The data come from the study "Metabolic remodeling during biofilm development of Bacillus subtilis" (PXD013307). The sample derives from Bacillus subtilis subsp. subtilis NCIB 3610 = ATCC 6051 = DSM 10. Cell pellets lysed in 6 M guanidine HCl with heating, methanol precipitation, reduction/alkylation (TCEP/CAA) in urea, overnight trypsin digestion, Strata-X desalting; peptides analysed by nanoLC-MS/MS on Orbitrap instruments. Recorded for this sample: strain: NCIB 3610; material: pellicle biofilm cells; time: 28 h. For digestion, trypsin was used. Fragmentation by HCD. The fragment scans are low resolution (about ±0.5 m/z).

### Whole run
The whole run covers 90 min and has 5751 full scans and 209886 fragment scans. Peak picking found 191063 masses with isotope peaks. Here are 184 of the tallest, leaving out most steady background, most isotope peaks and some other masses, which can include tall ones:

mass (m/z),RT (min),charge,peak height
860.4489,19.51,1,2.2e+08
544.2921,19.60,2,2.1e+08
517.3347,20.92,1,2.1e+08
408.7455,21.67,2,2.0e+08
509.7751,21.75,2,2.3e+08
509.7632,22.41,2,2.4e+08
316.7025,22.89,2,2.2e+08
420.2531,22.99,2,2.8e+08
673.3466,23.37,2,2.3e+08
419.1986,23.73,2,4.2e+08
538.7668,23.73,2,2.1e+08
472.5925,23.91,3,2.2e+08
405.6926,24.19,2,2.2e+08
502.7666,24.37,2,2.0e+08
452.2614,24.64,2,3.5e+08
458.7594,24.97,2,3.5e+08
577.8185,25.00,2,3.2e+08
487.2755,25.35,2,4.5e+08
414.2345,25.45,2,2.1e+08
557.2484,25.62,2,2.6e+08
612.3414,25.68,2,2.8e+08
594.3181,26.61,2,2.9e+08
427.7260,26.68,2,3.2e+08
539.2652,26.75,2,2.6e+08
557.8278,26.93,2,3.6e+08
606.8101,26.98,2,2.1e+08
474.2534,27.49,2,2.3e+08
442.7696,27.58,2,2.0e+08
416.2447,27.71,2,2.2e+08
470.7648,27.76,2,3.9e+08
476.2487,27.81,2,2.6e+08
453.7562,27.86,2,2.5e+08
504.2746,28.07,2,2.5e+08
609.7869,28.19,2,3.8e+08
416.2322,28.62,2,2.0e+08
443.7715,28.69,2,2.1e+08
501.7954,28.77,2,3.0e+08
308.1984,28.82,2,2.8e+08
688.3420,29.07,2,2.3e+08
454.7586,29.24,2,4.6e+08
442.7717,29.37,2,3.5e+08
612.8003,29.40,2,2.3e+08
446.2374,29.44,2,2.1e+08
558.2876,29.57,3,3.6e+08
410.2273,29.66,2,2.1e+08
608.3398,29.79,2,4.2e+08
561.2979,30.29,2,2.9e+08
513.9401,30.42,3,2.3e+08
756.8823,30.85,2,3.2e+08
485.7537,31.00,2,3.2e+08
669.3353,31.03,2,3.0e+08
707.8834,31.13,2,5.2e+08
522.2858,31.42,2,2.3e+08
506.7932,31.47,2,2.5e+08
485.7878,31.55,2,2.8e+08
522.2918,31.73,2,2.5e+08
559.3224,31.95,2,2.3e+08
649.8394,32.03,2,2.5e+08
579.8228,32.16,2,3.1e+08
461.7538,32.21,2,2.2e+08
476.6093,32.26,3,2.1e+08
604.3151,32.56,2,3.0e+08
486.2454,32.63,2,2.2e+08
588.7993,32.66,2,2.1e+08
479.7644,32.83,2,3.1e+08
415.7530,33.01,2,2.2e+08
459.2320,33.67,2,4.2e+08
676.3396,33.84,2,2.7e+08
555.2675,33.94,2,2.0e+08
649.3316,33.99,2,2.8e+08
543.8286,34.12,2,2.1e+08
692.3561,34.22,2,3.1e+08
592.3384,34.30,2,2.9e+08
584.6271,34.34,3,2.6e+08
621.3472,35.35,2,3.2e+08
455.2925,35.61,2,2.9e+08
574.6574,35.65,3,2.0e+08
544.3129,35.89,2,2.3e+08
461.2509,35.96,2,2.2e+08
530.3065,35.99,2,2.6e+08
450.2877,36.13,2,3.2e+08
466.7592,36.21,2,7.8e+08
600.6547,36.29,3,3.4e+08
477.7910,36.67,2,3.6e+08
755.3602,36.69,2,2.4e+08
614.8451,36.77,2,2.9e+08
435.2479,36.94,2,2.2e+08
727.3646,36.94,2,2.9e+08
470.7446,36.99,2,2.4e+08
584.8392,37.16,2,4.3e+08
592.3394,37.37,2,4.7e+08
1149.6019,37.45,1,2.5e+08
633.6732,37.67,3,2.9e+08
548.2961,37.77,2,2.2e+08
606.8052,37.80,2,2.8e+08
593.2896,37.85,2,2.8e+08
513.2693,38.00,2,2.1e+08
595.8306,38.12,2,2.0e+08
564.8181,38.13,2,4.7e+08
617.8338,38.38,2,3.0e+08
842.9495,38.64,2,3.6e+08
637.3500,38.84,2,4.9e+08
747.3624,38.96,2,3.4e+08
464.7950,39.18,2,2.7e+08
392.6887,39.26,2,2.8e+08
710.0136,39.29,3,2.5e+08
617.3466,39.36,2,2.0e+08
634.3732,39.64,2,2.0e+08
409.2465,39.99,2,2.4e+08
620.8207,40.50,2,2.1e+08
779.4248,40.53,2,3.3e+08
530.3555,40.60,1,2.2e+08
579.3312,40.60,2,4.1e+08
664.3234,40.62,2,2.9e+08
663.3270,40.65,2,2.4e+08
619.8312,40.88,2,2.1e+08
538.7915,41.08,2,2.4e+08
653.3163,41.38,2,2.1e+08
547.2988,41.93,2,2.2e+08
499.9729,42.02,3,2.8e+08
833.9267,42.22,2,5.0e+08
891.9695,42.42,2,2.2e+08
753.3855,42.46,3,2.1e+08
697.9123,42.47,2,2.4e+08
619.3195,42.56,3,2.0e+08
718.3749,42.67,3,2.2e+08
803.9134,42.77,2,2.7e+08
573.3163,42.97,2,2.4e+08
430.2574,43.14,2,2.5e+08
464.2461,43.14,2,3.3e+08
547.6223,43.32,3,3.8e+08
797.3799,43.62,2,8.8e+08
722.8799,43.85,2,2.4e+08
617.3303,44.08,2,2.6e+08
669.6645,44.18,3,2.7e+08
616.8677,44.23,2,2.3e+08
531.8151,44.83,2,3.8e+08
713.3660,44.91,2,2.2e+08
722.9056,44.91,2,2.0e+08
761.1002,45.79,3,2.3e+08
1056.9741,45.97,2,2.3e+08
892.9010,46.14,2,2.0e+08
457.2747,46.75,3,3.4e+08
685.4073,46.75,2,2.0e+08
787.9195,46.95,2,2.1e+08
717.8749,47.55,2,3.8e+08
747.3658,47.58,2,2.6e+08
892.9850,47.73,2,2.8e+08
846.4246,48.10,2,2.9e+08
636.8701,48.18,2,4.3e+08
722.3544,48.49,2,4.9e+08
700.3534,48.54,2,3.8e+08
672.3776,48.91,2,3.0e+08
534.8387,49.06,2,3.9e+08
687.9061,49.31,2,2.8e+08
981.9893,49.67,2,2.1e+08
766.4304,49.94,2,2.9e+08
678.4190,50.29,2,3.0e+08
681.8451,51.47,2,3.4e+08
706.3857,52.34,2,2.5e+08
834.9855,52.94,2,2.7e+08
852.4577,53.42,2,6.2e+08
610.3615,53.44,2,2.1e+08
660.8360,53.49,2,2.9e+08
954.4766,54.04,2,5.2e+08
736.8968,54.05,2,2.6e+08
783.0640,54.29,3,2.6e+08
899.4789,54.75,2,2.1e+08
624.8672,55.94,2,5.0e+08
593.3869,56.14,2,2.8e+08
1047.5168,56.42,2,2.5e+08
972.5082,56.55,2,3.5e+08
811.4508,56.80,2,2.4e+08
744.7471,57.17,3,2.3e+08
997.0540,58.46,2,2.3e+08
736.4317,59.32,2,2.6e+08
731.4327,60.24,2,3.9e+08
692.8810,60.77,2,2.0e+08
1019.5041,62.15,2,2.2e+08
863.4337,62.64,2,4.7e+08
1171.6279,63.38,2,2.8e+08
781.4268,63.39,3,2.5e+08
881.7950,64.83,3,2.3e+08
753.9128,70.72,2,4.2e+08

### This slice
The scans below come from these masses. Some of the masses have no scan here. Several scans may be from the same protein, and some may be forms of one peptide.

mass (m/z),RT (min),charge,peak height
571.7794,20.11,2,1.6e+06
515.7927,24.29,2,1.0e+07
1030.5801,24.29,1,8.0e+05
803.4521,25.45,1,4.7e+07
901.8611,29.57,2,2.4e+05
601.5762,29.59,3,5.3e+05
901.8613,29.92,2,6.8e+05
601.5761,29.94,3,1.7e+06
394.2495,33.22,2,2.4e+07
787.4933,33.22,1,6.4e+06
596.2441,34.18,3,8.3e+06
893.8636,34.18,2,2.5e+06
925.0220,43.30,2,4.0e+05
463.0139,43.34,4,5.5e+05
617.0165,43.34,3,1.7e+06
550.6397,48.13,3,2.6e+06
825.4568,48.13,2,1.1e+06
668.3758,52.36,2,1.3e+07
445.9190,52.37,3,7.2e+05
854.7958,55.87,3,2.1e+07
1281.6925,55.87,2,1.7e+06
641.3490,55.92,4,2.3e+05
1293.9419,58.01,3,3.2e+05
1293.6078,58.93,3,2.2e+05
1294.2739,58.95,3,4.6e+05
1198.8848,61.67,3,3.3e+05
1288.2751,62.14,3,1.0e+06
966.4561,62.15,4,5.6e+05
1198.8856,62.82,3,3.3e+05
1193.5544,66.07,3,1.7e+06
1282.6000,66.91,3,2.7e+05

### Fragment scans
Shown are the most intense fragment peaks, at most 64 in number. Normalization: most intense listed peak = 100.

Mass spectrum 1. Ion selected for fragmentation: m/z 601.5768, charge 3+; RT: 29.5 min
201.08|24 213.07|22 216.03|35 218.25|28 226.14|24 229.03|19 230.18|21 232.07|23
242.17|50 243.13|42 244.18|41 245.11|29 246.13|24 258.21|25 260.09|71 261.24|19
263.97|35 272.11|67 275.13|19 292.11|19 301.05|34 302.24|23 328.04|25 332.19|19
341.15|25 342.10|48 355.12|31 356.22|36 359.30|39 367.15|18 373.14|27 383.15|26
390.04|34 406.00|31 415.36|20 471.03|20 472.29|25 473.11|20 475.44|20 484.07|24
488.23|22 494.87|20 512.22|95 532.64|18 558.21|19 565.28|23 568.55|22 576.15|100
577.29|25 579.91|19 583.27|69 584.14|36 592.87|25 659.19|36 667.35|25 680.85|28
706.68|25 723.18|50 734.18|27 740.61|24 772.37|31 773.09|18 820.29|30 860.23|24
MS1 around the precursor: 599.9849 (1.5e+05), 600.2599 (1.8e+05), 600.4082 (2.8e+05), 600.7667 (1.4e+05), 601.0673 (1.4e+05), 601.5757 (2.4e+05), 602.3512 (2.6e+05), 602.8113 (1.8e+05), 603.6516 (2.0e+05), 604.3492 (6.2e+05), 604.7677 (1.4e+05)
Assignment: VC[Carbamidomethyl]MNC[Carbamidomethyl]DYHFPM[Oxidation]NAK - high
Source protein: Acetyl-coenzyme A carboxylase carboxyl transferase subunit beta (accD, C0SP93)
Interpreted peaks: 201.08 is y2-NH3, 218.25 is y2, 232.07 is a2, 260.09 is b2, 332.19 is y3, 342.10 is y8^3+, 373.14 is b3-H2O, 472.29 is b7^2+, 512.22 is y8^2+, 558.21 is y5-H2O, 576.15 is y5, 577.29 is y5 isotope, 706.68 is y11^2+, 723.18 is y6, 772.37 is y12^2+, 860.23 is y7

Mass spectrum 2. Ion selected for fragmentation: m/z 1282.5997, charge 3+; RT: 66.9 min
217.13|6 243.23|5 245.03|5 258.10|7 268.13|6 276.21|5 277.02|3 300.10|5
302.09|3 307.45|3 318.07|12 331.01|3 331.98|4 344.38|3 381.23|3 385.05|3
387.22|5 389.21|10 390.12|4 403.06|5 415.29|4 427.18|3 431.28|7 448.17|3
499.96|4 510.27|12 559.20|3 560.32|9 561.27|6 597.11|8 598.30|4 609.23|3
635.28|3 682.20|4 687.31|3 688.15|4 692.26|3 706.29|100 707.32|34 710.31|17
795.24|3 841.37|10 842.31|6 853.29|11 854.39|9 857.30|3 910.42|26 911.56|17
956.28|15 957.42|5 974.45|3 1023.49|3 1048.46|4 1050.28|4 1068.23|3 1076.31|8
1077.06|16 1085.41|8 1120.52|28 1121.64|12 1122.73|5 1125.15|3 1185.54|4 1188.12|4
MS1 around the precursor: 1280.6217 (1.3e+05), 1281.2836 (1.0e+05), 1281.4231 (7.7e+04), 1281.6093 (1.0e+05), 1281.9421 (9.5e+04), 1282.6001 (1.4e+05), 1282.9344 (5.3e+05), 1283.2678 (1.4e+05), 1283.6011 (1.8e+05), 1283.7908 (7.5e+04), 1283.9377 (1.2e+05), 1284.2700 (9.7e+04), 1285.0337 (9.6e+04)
Assignment: [Gln->pyro-Glu]-QRIESLMDEQSFEEFNQGMLSENPLGFPGYLEK - high
Source protein: Acetyl-coenzyme A carboxylase carboxyl transferase subunit beta (accD, C0SP93)
Interpreted peaks: 258.10 is y2-H2O, 268.13 is b2, 276.21 is y2, 381.23 is b3, 389.21 is y3, 427.18 is y7^2+, 510.27 is b4, 597.11 is b5, 598.30 is b5 isotope, 609.23 is y5, 692.26 is b6-H2O, 706.29 is y6, 707.32 is y6 isotope, 710.31 is b6, 841.37 is b7, 842.31 is b7 isotope, 853.29 is y7 or b14^2+, 910.42 is y8, 911.56 is y8 isotope, 956.28 is b8, 957.42 is b8 isotope, 1023.49 is y9, 1085.41 is b9, 1120.52 is y10, 1121.64 is y10 isotope

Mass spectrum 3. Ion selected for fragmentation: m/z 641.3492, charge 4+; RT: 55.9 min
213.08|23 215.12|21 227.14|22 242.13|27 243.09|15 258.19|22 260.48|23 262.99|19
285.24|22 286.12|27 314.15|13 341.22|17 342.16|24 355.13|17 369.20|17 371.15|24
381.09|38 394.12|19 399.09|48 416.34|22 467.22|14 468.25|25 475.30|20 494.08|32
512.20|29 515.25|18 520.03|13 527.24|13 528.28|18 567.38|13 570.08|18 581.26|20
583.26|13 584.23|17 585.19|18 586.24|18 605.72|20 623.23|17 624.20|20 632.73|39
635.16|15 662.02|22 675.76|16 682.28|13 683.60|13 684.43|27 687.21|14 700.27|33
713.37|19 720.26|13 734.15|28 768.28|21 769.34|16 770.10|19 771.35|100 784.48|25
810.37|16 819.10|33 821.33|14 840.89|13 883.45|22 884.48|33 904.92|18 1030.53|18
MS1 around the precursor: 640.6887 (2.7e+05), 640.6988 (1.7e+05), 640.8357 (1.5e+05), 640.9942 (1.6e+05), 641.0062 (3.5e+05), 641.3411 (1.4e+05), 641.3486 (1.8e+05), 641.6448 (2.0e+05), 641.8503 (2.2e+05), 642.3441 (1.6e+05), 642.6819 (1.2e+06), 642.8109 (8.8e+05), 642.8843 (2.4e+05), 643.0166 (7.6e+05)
Assignment: IIEQTIGEKLPEDFQTAEFLLK - fairly high
Source protein: Acetyl-coenzyme A carboxylase carboxyl transferase subunit beta (accD, C0SP93)
Interpreted peaks: 227.14 is b2, 467.22 is b4-NH3, 567.38 is b5-H2O, 585.19 is b5, 720.26 is y6, 734.15 is b13^2+, 821.33 is y7, 884.48 is b8

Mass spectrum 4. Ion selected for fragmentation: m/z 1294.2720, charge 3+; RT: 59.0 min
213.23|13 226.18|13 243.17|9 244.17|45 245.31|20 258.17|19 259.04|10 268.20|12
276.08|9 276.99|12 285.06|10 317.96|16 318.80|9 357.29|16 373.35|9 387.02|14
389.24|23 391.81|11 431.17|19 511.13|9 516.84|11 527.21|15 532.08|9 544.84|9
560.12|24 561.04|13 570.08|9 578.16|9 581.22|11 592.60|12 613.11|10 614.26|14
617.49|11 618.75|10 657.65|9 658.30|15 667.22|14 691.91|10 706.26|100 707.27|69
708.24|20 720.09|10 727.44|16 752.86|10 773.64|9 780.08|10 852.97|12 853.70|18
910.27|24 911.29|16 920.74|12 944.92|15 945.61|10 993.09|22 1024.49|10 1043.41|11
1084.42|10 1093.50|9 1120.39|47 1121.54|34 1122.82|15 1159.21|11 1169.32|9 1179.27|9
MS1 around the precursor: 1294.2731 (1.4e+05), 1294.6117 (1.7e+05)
Assignment: QRIESLM[Oxidation]DEQSFEEFNQGMLSENPLGFPGYLEK via the M+2 peak - low / QRIESLMDEQSFEEFNQGM[Oxidation]LSENPLGFPGYLEK via the M+2 peak - very low / QRIESLM[Oxidation]DEQSFEEFN[Deamidated]QGMLSENPLGFPGYLEK via the M+1 peak - very low
Source protein: Acetyl-coenzyme A carboxylase carboxyl transferase subunit beta (accD, C0SP93)
Interpreted peaks for the first candidate: 258.17 is y2-H2O, 276.08 is y2, 285.06 is b2, 389.24 is y3, 527.21 is b4, 614.26 is b5, 667.22 is b11^2+, 706.26 is y6, 727.44 is b6, 910.27 is y8, 911.29 is y8 isotope, 1120.39 is y10, 1121.54 is y10 isotope

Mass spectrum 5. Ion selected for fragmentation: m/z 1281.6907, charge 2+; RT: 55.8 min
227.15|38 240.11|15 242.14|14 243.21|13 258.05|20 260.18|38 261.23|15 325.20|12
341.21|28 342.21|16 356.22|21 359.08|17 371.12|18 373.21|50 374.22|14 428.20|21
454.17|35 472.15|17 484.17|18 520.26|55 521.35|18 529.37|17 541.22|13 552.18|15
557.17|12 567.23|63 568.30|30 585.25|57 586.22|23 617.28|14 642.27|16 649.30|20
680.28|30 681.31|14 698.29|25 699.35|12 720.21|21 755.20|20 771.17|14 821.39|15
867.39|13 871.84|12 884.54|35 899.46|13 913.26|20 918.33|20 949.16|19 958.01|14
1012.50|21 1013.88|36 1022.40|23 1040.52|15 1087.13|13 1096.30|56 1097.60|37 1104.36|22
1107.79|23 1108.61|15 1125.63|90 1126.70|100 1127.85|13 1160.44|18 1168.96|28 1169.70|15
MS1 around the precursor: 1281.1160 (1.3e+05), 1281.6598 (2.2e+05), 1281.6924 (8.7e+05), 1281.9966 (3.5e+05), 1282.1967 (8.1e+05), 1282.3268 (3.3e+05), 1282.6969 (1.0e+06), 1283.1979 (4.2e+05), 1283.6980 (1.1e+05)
The same neutral mass as scan 3, at another charge and at about the same time. Recurring here: that scan's b2, b5, b8 and y7.
Assignment: IIEQTIGEKLPEDFQTAEFLLK - high
Source protein: Acetyl-coenzyme A carboxylase carboxyl transferase subunit beta (accD, C0SP93)
Interpreted peaks: 227.15 is b2, 242.14 is y2-H2O, 260.18 is y2, 356.22 is b3 or y3-NH3, 373.21 is y3, 374.22 is y3 isotope, 484.17 is b4, 520.26 is y4, 521.35 is y4 isotope, 567.23 is b5-H2O, 585.25 is b5, 586.22 is b5 isotope, 649.30 is y5, 680.28 is b6-H2O, 698.29 is b6, 699.35 is b6 isotope, 821.39 is y7, 867.39 is b8-NH3, 884.54 is b8, 1012.50 is b9, 1097.60 is a10, 1125.63 is b10

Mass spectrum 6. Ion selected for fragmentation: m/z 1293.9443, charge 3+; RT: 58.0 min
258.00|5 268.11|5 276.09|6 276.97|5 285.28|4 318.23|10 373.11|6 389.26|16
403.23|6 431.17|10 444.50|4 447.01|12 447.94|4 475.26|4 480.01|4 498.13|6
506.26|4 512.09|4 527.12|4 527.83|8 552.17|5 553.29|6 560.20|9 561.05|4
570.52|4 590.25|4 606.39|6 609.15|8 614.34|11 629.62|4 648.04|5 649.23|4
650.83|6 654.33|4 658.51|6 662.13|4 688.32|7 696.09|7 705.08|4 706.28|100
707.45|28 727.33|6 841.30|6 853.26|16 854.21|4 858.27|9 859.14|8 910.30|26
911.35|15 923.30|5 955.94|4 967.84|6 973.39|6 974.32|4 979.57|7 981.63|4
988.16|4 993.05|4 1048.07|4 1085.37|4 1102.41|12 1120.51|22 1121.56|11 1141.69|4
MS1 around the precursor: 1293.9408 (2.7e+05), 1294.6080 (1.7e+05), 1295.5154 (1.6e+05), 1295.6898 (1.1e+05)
Assignment: QRIESLMDEQSFEEFNQGM[Oxidation]LSENPLGFPGYLEK via the M+1 peak - medium / QRIESLMDEQSFEEFN[Deamidated]QGM[Oxidation]LSENPLGFPGYLEK - very low
A deamidated peptide is hard to tell from a heavier isotope of the unmodified one.
Source protein: Acetyl-coenzyme A carboxylase carboxyl transferase subunit beta (accD, C0SP93)
Interpreted peaks for the first candidate: 276.09 is y2, 285.28 is b2, 389.26 is y3, 527.12 is b4, 552.17 is y4, 609.15 is y5, 614.34 is b5, 688.32 is y6-H2O, 706.28 is y6, 707.45 is y6 isotope, 727.33 is b6, 841.30 is b7-NH3, 853.26 is y7, 854.21 is y7 isotope, 858.27 is b7, 910.30 is y8, 911.35 is y8 isotope, 973.39 is b8, 974.32 is b8 isotope, 1102.41 is b9, 1120.51 is y10, 1121.56 is y10 isotope

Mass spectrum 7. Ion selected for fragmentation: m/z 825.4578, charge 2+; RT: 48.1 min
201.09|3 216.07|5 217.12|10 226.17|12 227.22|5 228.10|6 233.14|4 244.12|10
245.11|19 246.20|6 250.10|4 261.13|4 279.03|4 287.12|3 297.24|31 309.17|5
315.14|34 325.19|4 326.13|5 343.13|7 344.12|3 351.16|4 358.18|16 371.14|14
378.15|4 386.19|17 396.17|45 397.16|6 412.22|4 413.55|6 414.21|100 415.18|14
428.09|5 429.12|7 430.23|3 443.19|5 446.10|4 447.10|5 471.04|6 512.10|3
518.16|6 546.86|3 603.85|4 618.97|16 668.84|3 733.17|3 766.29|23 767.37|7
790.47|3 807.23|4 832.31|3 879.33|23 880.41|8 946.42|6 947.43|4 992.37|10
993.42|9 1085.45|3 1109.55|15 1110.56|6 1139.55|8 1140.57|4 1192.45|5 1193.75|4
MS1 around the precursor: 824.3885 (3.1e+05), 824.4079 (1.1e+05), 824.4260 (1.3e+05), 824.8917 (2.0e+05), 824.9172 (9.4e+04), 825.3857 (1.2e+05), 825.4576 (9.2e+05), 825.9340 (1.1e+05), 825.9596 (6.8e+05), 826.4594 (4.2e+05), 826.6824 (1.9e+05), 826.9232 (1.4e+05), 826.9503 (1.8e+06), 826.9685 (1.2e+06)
Assignment: ADKVPFIIFTASGGAR - high
Source protein: Acetyl-coenzyme A carboxylase carboxyl transferase subunit beta (accD, C0SP93)
Interpreted peaks: 228.10 is y2-H2O, 287.12 is a3, 297.24 is b3-H2O, 315.14 is b3, 343.13 is y4-NH3, 386.19 is a4, 396.17 is b4-H2O, 414.21 is b4, 415.18 is b4 isotope, 429.12 is y5-H2O, 447.10 is y5, 518.16 is y6, 618.97 is y12^2+ or y7, 766.29 is y8, 767.37 is y8 isotope, 879.33 is y9, 880.41 is y9 isotope, 992.37 is y10, 1139.55 is y11, 1140.57 is y11 isotope

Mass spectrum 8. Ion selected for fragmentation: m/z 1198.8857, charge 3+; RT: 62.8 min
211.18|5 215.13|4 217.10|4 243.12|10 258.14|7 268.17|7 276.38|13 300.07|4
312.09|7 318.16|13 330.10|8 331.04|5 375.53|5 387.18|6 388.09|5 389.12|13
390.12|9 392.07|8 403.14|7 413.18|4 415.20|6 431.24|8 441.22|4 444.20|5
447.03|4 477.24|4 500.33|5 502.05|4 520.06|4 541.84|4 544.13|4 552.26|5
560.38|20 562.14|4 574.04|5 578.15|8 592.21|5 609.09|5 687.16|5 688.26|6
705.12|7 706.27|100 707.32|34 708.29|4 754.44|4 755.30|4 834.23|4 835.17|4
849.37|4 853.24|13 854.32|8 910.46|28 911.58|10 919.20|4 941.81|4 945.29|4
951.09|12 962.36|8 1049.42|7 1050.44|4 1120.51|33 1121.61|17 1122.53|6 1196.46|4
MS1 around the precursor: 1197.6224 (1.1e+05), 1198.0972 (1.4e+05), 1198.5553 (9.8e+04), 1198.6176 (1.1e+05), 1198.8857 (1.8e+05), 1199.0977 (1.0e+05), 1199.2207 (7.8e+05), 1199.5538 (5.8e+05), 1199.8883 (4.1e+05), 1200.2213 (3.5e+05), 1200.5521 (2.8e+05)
Relative to scan 2, this peptide measures about 251.14 Da lighter. Recurring here: scan 2's y3, y6, y8 and y10. Shifted by that mass: that scan's b9 to 834.23 (b7 here).
Assignment: IESLM[Oxidation]DEQSFEEFNQGMLSENPLGFPGYLEK - high
Source protein: Acetyl-coenzyme A carboxylase carboxyl transferase subunit beta (accD, C0SP93)
Interpreted peaks: 215.13 is a2, 243.12 is b2, 258.14 is y2-H2O, 312.09 is b3-H2O, 330.10 is b3, 389.12 is y3, 415.20 is a4, 552.26 is y4, 592.21 is y5-NH3, 706.27 is y6, 707.32 is y6 isotope, 834.23 is b7, 853.24 is y7, 854.32 is y7 isotope, 910.46 is y8, 911.58 is y8 isotope, 945.29 is b8-NH3, 951.09 is b16^2+, 962.36 is b8, 1049.42 is b9, 1050.44 is b9 isotope, 1120.51 is y10, 1121.61 is y10 isotope, 1196.46 is b10

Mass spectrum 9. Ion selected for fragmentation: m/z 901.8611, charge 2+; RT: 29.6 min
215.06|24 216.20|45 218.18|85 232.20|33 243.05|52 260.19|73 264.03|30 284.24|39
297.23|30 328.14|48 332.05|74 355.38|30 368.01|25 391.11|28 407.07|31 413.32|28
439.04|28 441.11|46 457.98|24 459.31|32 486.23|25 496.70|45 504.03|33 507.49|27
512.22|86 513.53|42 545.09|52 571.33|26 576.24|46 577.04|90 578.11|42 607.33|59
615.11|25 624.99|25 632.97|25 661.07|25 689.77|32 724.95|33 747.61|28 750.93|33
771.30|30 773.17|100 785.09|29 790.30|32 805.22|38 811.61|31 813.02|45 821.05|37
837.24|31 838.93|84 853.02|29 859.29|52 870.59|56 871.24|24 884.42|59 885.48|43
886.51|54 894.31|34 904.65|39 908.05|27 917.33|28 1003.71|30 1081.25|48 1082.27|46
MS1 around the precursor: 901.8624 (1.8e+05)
Same neutral mass as scan 1, in a different charge state and at about the same time. Shared peaks include scan 1's b2, y2, y3, y5 and y8^2+.
Assignment: VC[Carbamidomethyl]MNC[Carbamidomethyl]DYHFPM[Oxidation]NAK - medium
Source protein: Acetyl-coenzyme A carboxylase carboxyl transferase subunit beta (accD, C0SP93), if the peptide is right
Interpreted peaks: 218.18 is y2, 232.20 is a2, 260.19 is b2, 332.05 is y3, 391.11 is b3, 512.22 is y8^2+, 576.24 is y5

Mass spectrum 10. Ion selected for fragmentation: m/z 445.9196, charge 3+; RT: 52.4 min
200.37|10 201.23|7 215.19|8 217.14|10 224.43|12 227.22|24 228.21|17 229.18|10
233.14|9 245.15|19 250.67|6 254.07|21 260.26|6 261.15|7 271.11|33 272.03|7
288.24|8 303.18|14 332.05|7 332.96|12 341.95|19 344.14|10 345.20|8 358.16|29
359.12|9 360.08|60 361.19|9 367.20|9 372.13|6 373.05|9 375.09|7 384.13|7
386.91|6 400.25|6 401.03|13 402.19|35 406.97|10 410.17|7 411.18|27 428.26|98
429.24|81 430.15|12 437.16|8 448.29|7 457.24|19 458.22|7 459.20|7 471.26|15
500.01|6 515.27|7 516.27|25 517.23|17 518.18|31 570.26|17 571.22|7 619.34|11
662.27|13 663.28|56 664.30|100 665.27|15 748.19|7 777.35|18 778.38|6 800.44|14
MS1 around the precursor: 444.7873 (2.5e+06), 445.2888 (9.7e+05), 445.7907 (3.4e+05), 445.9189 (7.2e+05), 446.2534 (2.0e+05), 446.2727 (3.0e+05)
Assignment: VPFIIFTASGGAR - high
Source protein: Acetyl-coenzyme A carboxylase carboxyl transferase subunit beta (accD, C0SP93)
Interpreted peaks: 250.67 is y6-H2O^2+, 303.18 is y3, 344.14 is b3, 360.08 is y4, 361.19 is y4 isotope, 384.13 is y8^2+, 457.24 is b4, 458.22 is b4 isotope, 518.18 is y6, 570.26 is b5 or y11^2+, 800.44 is b7-H2O

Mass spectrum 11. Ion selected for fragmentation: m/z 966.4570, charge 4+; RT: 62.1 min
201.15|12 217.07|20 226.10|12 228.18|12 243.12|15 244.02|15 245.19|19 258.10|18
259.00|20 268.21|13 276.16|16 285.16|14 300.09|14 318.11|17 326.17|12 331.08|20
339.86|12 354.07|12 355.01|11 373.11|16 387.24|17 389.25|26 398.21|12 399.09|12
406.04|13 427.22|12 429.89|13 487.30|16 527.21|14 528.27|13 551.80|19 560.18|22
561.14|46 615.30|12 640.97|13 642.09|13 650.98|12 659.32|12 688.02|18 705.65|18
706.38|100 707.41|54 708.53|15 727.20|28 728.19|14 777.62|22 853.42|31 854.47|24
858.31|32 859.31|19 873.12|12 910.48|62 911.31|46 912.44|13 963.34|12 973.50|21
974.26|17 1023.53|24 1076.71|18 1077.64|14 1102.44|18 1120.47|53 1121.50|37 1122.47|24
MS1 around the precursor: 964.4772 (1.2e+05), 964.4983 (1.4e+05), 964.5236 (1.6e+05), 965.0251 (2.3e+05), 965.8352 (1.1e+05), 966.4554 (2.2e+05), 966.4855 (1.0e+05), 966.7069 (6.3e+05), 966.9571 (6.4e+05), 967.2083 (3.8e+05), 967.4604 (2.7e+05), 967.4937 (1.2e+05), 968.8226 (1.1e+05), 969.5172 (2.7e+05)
Against scan 2, the neutral mass is about 17.02 Da heavier. Recurring here: that scan's y2, y3, y6, y7^2+, y8, y9 and y10. Moved by the same mass: that scan's b2 to 285.16, b3 to 398.21, b4 to 527.21, b7 to 858.31, b8 to 973.50.
Assignment: QRIESLMDEQSFEEFNQGMLSENPLGFPGYLEK - high
Source protein: Acetyl-coenzyme A carboxylase carboxyl transferase subunit beta (accD, C0SP93)
Interpreted peaks: 258.10 is y2-H2O, 276.16 is y2, 285.16 is b2, 389.25 is y3, 398.21 is b3, 427.22 is y7^2+, 429.89 is b7^2+, 487.30 is b8^2+, 527.21 is b4, 659.32 is b11^2+, 706.38 is y6, 707.41 is y6 isotope, 853.42 is y7, 858.31 is b7, 859.31 is b7 isotope, 910.48 is y8, 911.31 is y8 isotope, 973.50 is b8, 1023.53 is y9, 1102.44 is b9, 1120.47 is y10, 1121.50 is y10 isotope

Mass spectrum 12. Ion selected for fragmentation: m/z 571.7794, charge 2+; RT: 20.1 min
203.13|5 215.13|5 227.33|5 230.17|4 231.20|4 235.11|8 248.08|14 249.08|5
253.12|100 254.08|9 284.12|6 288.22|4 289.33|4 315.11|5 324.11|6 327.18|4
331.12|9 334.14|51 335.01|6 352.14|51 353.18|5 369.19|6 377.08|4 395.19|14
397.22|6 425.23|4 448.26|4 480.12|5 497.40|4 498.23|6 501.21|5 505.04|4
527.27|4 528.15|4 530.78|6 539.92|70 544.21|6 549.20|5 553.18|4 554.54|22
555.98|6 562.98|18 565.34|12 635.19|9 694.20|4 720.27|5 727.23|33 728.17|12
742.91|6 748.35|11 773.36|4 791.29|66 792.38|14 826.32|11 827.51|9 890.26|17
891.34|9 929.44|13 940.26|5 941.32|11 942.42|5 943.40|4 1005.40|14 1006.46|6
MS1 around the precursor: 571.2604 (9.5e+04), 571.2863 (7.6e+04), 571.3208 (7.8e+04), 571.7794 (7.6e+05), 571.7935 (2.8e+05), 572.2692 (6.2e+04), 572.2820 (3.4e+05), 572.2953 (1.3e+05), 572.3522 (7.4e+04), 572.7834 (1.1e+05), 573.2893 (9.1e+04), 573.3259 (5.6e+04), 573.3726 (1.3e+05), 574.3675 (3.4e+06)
Assignment: HDVPEGIM[Oxidation]TK - high
Source protein: Acetyl-coenzyme A carboxylase carboxyl transferase subunit beta (accD, C0SP93)
Interpreted peaks: 230.17 is y2-H2O, 235.11 is b2-H2O, 248.08 is y2, 253.12 is b2, 324.11 is a3, 334.14 is b3-H2O, 352.14 is b3, 353.18 is b3 isotope, 377.08 is y3-H2O, 395.19 is y3, 562.98 is precursor-H2O^2+, 565.34 is y5, 635.19 is b6, 694.20 is y6, 720.27 is a7, 748.35 is b7, 773.36 is y7-H2O, 791.29 is y7, 792.38 is y7 isotope, 1005.40 is y9, 1006.46 is y9 isotope

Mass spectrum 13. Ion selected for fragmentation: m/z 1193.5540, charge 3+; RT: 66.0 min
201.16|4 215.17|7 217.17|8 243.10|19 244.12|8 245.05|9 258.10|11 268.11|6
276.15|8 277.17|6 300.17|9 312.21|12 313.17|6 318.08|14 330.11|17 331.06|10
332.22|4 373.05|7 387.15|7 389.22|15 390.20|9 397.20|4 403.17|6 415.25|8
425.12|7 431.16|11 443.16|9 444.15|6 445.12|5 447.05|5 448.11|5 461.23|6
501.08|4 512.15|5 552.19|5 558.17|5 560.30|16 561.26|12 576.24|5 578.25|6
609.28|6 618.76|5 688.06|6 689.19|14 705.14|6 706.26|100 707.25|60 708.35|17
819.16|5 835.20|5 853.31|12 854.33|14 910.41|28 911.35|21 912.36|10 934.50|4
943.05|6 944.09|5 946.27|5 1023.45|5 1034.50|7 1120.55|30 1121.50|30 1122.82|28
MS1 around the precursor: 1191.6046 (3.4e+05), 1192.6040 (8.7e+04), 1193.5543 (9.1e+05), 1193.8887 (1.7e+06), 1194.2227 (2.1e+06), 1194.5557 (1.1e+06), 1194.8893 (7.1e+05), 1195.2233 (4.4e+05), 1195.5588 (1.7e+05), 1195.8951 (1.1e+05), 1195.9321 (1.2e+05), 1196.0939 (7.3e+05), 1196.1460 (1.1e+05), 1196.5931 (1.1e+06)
Relative to scan 8, the neutral mass is about 16.00 Da lighter. Recurring here: scan 8's b2, b3, y3, y4, y6, y7, y8 and y10. Moved by the same mass, divided by the ion's charge: that scan's b8 to 946.27, b16^2+ to 943.05.
Assignment: IESLMDEQSFEEFNQGMLSENPLGFPGYLEK - fairly high
Source protein: Acetyl-coenzyme A carboxylase carboxyl transferase subunit beta (accD, C0SP93)
Interpreted peaks: 215.17 is a2, 243.10 is b2, 258.10 is y2-H2O, 276.15 is y2, 330.11 is b3, 389.22 is y3, 425.12 is b4-H2O, 443.16 is b4, 552.19 is y4, 609.28 is y5, 689.19 is b6, 706.26 is y6, 707.25 is y6 isotope, 853.31 is y7, 910.41 is y8, 943.05 is b16^2+, 946.27 is b8, 1023.45 is y9, 1120.55 is y10

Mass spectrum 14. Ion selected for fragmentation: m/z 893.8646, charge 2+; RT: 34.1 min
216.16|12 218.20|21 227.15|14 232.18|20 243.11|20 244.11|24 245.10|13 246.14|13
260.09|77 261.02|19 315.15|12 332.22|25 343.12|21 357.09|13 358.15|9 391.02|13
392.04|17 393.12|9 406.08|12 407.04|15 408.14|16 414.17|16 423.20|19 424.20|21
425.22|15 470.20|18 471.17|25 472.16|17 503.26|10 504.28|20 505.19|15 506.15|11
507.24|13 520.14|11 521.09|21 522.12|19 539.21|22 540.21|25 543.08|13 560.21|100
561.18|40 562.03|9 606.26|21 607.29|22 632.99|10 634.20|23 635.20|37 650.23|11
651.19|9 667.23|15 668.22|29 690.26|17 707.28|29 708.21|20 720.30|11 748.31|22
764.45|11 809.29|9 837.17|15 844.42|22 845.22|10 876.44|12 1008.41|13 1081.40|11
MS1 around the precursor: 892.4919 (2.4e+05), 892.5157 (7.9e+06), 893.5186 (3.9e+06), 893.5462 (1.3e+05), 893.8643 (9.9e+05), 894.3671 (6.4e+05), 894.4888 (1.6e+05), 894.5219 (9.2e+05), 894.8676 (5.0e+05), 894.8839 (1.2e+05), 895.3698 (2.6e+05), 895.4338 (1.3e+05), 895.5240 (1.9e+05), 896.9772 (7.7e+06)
Relative to scan 1, this peptide measures about 15.99 Da lighter. The peaks in common include that scan's b2, y2 and y3. Shifted by that mass, divided by the ion's charge: that scan's y5 to 560.21, y6 to 707.28, y7 to 844.42, y8^2+ to 504.28, y12^2+ to 764.45.
Assignment: VC[Carbamidomethyl]MNC[Carbamidomethyl]DYHFPMNAK - high
Source protein: Acetyl-coenzyme A carboxylase carboxyl transferase subunit beta (accD, C0SP93)
Interpreted peaks: 218.20 is y2, 232.18 is a2, 260.09 is b2, 315.15 is y3-NH3, 332.22 is y3, 391.02 is b3, 504.28 is y8^2+, 505.19 is b4, 560.21 is y5, 561.18 is y5 isotope, 707.28 is y6, 764.45 is y12^2+, 844.42 is y7, 845.22 is y7 isotope

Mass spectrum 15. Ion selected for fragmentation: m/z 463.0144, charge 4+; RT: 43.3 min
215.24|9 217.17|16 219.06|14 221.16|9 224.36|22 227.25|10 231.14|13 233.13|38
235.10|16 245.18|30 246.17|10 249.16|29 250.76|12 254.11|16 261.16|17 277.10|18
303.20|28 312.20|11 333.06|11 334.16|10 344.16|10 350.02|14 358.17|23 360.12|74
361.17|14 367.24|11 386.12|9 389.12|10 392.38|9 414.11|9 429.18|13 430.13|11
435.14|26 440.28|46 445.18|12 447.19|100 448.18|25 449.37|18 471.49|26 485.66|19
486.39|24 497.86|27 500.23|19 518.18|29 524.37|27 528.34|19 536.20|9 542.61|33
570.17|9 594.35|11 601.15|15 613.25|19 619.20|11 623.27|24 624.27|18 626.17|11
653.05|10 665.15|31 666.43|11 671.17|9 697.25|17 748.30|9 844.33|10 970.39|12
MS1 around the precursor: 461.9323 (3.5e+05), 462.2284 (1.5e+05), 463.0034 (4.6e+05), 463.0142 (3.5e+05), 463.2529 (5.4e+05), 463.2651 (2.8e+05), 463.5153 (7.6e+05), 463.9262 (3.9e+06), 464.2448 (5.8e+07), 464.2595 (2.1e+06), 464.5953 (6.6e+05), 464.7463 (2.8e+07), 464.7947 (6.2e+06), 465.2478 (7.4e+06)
Against scan 7, the neutral mass is about 199.13 Da heavier. Recurring here: that scan's y5 and y6. Shifted by that mass: scan 7's b4 to 613.25 (b6 here).
Assignment: AKADKVPFIIFTASGGAR - high
Source protein: Acetyl-coenzyme A carboxylase carboxyl transferase subunit beta (accD, C0SP93)
Interpreted peaks: 254.11 is b3-NH3, 303.20 is y3, 358.17 is a4, 360.12 is y4, 361.17 is y4 isotope, 386.12 is b4, 429.18 is y5-H2O or b8^2+, 440.28 is y9^2+, 447.19 is y5, 448.18 is y5 isotope, 485.66 is b9^2+, 500.23 is y6-H2O, 518.18 is y6, 542.61 is b10^2+, 570.17 is y11^2+, 613.25 is b6, 619.20 is y7, 666.43 is b12^2+, 748.30 is y8-H2O

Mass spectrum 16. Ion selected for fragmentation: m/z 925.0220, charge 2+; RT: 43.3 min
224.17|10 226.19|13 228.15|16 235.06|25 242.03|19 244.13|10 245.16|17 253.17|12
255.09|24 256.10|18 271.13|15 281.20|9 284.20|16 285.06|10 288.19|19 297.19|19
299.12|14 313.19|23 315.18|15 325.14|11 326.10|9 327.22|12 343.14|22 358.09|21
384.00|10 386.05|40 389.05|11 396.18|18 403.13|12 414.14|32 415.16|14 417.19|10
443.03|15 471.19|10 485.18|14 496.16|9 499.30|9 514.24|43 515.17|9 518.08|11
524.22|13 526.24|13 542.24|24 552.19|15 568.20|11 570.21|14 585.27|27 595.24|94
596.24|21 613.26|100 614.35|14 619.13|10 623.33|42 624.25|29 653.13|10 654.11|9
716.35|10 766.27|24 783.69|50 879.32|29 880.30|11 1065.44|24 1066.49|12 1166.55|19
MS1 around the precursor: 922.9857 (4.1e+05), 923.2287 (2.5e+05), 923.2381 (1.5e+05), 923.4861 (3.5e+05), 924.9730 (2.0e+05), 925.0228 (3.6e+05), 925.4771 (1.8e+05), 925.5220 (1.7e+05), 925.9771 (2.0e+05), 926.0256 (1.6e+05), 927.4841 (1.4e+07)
Same neutral mass as scan 15, in a different charge state and at about the same time. The peaks in common include scan 15's b4, b6, y6, y7 and y11^2+.
Assignment: AKADKVPFIIFTASGGAR - high
Source protein: Acetyl-coenzyme A carboxylase carboxyl transferase subunit beta (accD, C0SP93)
Interpreted peaks: 253.17 is b3-H2O, 271.13 is b3, 358.09 is a4, 386.05 is b4, 496.16 is b5-H2O, 514.24 is b5, 515.17 is b5 isotope, 518.08 is y6, 570.21 is y11^2+, 585.27 is a6, 595.24 is b6-H2O, 613.26 is b6, 614.35 is b6 isotope, 619.13 is y7, 766.27 is y8, 879.32 is y9, 880.30 is y9 isotope

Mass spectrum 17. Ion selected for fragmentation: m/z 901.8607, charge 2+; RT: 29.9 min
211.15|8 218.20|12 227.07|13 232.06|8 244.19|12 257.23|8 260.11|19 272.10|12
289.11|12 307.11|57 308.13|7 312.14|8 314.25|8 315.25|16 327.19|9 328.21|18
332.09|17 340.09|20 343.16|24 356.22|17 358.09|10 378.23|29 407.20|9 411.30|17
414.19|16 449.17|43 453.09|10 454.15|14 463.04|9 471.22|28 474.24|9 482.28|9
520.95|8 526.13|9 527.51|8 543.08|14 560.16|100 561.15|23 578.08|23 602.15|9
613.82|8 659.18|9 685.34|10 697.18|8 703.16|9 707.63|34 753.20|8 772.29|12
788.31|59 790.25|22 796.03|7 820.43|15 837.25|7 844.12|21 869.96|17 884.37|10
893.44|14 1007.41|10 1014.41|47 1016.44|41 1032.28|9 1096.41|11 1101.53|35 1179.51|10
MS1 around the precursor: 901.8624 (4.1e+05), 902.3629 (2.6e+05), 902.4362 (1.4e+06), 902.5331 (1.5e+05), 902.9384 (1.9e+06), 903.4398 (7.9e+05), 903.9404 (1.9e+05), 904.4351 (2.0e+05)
Same neutral mass as scan 1, at another charge and at about the same time. A modification may sit on another residue here, which would move the fragments between the two sites. Recurring here: scan 1's b2, y2, y3 and y12^2+.
Assignment: VC[Carbamidomethyl]M[Oxidation]NC[Carbamidomethyl]DYHFPMNAK - high
Source protein: Acetyl-coenzyme A carboxylase carboxyl transferase subunit beta (accD, C0SP93)
Interpreted peaks: 218.20 is y2, 232.06 is a2, 260.11 is b2, 314.25 is y3-H2O, 332.09 is y3, 407.20 is b3, 463.04 is y4, 520.95 is b4, 543.08 is y5-NH3, 560.16 is y5, 561.15 is y5 isotope, 772.29 is y12^2+, 796.03 is b6, 1007.41 is y8, 1096.41 is b8

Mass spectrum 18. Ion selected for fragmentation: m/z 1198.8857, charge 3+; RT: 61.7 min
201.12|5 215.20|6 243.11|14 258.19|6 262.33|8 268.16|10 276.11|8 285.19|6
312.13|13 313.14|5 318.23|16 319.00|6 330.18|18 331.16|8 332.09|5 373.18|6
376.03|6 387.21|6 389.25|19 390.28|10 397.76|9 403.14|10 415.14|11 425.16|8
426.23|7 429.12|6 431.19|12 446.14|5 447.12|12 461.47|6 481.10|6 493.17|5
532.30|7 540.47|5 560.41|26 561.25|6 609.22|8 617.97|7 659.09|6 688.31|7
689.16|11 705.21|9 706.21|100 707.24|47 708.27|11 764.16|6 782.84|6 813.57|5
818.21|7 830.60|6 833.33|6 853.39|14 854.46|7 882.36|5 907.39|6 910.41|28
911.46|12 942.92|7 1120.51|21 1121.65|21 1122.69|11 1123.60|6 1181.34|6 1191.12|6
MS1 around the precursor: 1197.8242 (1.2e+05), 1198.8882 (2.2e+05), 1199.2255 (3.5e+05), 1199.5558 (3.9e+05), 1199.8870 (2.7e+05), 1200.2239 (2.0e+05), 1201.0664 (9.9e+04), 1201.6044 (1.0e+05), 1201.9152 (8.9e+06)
The same precursor as scan 8. A modification may sit on another residue here, which would move the fragments between the two sites. The peaks in common include scan 8's b2, b3, y3, y6, y7, y8 and y10.
Assignment: IESLMDEQSFEEFNQGM[Oxidation]LSENPLGFPGYLEK - medium / IESLM[Oxidation]DEQSFEEFNQGMLSENPLGFPGYLEK - very low
The site of the modification is ambiguous.
Source protein: Acetyl-coenzyme A carboxylase carboxyl transferase subunit beta (accD, C0SP93)
Interpreted peaks for the first candidate: 215.20 is a2, 243.11 is b2, 258.19 is y2-H2O, 276.11 is y2, 312.13 is b3-H2O, 330.18 is b3, 389.25 is y3, 415.14 is a4, 425.16 is b4-H2O, 609.22 is y5, 617.97 is y11^2+, 688.31 is y6-H2O, 689.16 is b6, 706.21 is y6, 707.24 is y6 isotope, 818.21 is b7, 853.39 is y7, 854.46 is y7 isotope, 910.41 is y8, 911.46 is y8 isotope, 942.92 is b16^2+, 1120.51 is y10

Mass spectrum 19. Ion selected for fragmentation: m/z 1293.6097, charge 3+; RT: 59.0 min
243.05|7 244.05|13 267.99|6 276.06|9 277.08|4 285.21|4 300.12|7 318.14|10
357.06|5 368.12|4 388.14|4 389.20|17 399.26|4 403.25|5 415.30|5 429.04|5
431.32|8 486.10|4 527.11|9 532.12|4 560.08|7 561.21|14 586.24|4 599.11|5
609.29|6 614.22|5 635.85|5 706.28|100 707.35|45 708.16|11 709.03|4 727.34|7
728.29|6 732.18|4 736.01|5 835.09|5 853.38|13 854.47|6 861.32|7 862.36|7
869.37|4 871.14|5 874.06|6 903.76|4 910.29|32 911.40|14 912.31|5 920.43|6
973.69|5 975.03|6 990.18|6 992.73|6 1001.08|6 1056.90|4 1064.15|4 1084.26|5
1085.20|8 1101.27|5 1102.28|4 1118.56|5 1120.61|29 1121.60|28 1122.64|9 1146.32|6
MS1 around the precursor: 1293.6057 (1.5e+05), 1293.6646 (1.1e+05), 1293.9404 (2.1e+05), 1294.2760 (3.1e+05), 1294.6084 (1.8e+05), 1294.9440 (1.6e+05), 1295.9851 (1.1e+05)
Compared with scan 11, the neutral mass is about 16.01 Da heavier. Shared peaks include that scan's b2, b4, y2, y3, y6, y7, y8 and y10.
Assignment: QRIESLMDEQSFEEFNQGM[Oxidation]LSENPLGFPGYLEK - low / QRIESLM[Oxidation]DEQSFEEFNQGMLSENPLGFPGYLEK - low
The site of the modification is ambiguous.
Source protein: Acetyl-coenzyme A carboxylase carboxyl transferase subunit beta (accD, C0SP93)
Interpreted peaks for the first candidate: 276.06 is y2, 285.21 is b2, 389.20 is y3, 527.11 is b4, 561.21 is y10^2+, 609.29 is y5, 614.22 is b5, 706.28 is y6, 707.35 is y6 isotope, 727.34 is b6, 853.38 is y7, 854.47 is y7 isotope, 910.29 is y8, 911.40 is y8 isotope, 1120.61 is y10

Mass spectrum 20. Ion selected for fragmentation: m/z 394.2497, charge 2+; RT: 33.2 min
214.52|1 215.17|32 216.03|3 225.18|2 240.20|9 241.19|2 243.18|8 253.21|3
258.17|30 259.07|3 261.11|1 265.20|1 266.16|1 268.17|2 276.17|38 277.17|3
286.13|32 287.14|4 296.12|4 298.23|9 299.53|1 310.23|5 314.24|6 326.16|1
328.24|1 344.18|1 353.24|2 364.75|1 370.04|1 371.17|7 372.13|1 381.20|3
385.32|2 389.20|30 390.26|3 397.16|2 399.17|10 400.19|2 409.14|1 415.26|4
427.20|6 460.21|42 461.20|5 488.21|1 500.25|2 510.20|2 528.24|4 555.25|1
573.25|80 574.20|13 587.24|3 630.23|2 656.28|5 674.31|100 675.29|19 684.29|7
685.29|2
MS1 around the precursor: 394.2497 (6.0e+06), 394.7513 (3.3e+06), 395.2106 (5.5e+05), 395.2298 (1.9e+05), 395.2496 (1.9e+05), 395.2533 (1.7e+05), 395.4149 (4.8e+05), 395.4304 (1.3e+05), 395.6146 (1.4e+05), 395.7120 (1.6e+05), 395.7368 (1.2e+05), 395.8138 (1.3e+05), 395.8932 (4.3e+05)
Assignment: ITLAIEK - fairly high
Source protein: Acetyl-coenzyme A carboxylase carboxyl transferase subunit beta (accD, C0SP93)
Interpreted peaks: 215.17 is b2, 258.17 is y2-H2O, 276.17 is y2, 310.23 is b3-H2O, 381.20 is b4-H2O, 389.20 is y3, 390.26 is y3 isotope, 399.17 is b4, 400.19 is b4 isotope, 460.21 is y4, 461.20 is y4 isotope, 573.25 is y5, 574.20 is y5 isotope, 656.28 is y6-H2O, 674.31 is y6, 675.29 is y6 isotope

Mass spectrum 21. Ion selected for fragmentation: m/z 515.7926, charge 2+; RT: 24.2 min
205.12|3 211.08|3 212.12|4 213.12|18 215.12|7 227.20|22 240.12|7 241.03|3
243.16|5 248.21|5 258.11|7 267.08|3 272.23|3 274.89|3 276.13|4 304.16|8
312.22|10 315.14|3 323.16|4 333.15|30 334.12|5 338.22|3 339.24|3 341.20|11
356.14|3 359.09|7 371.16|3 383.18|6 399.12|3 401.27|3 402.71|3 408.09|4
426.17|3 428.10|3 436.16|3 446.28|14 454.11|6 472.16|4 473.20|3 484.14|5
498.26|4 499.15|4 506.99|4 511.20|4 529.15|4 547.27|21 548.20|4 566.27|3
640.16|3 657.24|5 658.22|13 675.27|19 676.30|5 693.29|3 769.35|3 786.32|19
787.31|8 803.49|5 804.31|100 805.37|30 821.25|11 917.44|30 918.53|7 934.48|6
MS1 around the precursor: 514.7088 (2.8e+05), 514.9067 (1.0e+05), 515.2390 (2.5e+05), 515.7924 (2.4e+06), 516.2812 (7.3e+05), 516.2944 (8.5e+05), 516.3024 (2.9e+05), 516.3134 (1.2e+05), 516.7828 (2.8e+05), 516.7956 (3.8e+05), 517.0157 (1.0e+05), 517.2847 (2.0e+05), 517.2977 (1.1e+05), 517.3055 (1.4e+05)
Assignment: IIEQTIGEK - high
Source protein: Acetyl-coenzyme A carboxylase carboxyl transferase subunit beta (accD, C0SP93)
Interpreted peaks: 227.20 is b2, 258.11 is y2-H2O, 276.13 is y2, 315.14 is y3-H2O, 333.15 is y3, 356.14 is b3, 446.28 is y4, 484.14 is b4, 547.27 is y5, 548.20 is y5 isotope, 657.24 is y6-H2O, 658.22 is y6-NH3, 675.27 is y6, 676.30 is y6 isotope, 786.32 is y7-H2O, 804.31 is y7, 805.37 is y7 isotope, 917.44 is y8, 918.53 is y8 isotope

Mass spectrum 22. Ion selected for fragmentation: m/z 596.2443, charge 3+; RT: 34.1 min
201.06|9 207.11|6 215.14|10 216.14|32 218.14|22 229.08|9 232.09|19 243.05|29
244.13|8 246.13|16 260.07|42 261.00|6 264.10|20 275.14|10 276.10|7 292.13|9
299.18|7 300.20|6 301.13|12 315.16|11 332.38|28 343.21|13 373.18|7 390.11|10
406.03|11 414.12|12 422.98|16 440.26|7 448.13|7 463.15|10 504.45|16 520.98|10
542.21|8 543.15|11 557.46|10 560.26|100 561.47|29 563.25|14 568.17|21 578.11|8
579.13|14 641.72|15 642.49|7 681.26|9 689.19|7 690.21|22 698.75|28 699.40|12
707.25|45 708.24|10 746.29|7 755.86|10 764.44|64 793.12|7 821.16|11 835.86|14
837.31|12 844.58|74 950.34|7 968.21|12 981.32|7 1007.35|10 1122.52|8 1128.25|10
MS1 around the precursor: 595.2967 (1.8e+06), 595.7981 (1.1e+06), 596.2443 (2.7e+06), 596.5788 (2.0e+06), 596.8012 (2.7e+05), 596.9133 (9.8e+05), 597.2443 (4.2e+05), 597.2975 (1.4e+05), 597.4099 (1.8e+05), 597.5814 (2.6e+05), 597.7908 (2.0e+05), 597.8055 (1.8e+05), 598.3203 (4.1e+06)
The same neutral mass as scan 14, at another charge and at about the same time. Recurring here: scan 14's b2, y2, y3, y5, y6, y8^2+ and y12^2+.
Assignment: VC[Carbamidomethyl]MNC[Carbamidomethyl]DYHFPMNAK - high
Source protein: Acetyl-coenzyme A carboxylase carboxyl transferase subunit beta (accD, C0SP93)
Interpreted peaks: 201.06 is y2-NH3, 218.14 is y2, 232.09 is a2 or y4^2+, 260.07 is b2, 315.16 is y3-NH3, 332.38 is y3, 373.18 is b3-H2O, 422.98 is y7^2+, 463.15 is y4, 504.45 is y8^2+, 542.21 is y5-H2O, 543.15 is y5-NH3, 560.26 is y5, 641.72 is y10^2+, 689.19 is y6-H2O, 698.75 is y11^2+, 707.25 is y6, 708.24 is y6 isotope, 764.44 is y12^2+, 821.16 is b13^2+, 844.58 is y13^2+ or y7, 1007.35 is y8, 1122.52 is y9

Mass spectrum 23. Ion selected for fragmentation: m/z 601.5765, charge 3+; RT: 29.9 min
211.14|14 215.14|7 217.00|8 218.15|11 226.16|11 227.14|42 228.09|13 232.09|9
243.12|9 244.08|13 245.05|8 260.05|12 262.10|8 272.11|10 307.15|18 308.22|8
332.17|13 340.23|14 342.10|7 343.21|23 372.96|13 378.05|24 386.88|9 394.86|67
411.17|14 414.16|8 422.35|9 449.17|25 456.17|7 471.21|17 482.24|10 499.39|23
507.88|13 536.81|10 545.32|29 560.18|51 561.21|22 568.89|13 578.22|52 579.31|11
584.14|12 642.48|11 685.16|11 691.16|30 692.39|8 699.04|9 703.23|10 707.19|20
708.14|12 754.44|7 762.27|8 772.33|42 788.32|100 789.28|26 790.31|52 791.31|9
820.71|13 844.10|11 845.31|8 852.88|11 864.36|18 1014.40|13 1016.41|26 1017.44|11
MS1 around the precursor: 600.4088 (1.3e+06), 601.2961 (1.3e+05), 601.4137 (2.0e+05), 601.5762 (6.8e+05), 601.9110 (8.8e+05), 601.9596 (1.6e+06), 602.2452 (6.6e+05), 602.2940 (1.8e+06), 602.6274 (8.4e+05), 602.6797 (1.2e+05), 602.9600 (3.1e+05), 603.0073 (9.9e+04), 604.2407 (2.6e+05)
The same neutral mass as scan 17, in a different charge state and at about the same time. The peaks in common include that scan's b2, y2, y3, y5 and y12^2+.
Assignment: VC[Carbamidomethyl]M[Oxidation]NC[Carbamidomethyl]DYHFPMNAK - fairly high
Source protein: Acetyl-coenzyme A carboxylase carboxyl transferase subunit beta (accD, C0SP93)
Interpreted peaks: 218.15 is y2, 232.09 is a2 or y4^2+, 260.05 is b2, 332.17 is y3, 560.18 is y5, 561.21 is y5 isotope, 568.89 is y13^3+, 699.04 is y11^2+, 707.19 is y6, 772.33 is y12^2+

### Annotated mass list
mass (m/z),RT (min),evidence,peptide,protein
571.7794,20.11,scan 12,HDVPEGIM[Oxidation]TK,accD
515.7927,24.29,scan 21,IIEQTIGEK,accD
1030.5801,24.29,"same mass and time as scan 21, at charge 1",IIEQTIGEK,accD
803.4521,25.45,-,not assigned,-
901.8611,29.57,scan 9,VC[Carbamidomethyl]MNC[Carbamidomethyl]DYHFPM[Oxidation]NAK (uncertain),"accD, if the peptide is right"
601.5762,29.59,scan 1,VC[Carbamidomethyl]MNC[Carbamidomethyl]DYHFPM[Oxidation]NAK,accD
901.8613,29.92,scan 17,VC[Carbamidomethyl]M[Oxidation]NC[Carbamidomethyl]DYHFPMNAK,accD
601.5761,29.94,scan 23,VC[Carbamidomethyl]M[Oxidation]NC[Carbamidomethyl]DYHFPMNAK,accD
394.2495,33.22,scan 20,ITLAIEK,accD
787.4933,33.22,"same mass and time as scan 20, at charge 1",ITLAIEK,accD
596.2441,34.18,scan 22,VC[Carbamidomethyl]MNC[Carbamidomethyl]DYHFPMNAK,accD
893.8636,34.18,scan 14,VC[Carbamidomethyl]MNC[Carbamidomethyl]DYHFPMNAK,accD
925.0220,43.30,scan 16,AKADKVPFIIFTASGGAR,accD
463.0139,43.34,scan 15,AKADKVPFIIFTASGGAR,accD
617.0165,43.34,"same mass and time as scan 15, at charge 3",AKADKVPFIIFTASGGAR,accD
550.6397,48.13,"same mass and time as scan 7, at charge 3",ADKVPFIIFTASGGAR,accD
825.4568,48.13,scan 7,ADKVPFIIFTASGGAR,accD
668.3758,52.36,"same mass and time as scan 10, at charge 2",VPFIIFTASGGAR,accD
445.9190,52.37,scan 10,VPFIIFTASGGAR,accD
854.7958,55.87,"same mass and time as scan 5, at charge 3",IIEQTIGEKLPEDFQTAEFLLK,accD
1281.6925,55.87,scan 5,IIEQTIGEKLPEDFQTAEFLLK,accD
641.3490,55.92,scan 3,IIEQTIGEKLPEDFQTAEFLLK,accD
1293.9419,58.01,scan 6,QRIESLMDEQSFEEFNQGM[Oxidation]LSENPLGFPGYLEK via the M+1 peak (uncertain),accD
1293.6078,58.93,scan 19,QRIESLMDEQSFEEFNQGM[Oxidation]LSENPLGFPGYLEK (site uncertain),accD
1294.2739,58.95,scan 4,QRIESLM[Oxidation]DEQSFEEFNQGMLSENPLGFPGYLEK via the M+2 peak (modification uncertain),accD
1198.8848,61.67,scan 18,IESLMDEQSFEEFNQGM[Oxidation]LSENPLGFPGYLEK (site uncertain),accD
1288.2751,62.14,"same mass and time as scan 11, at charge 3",QRIESLMDEQSFEEFNQGMLSENPLGFPGYLEK,accD
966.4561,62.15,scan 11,QRIESLMDEQSFEEFNQGMLSENPLGFPGYLEK,accD
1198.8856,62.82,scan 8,IESLM[Oxidation]DEQSFEEFNQGMLSENPLGFPGYLEK,accD
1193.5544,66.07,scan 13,IESLMDEQSFEEFNQGMLSENPLGFPGYLEK,accD
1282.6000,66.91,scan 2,[Gln->pyro-Glu]-QRIESLMDEQSFEEFNQGMLSENPLGFPGYLEK,accD

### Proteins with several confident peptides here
- Scans 1, 2, 3, 4, 5, 6, 7, 8, 10, 11, 12, 13, 14, 15, 16, 17, 18, 19, 20, 21, 22 and 23: 10 peptides of Acetyl-coenzyme A carboxylase carboxyl transferase subunit beta (accD, C0SP93). These scans cover residues 22-31, 50-96, 144-168 and 234-255 of its 290 residues. Scan 9 may belong here too.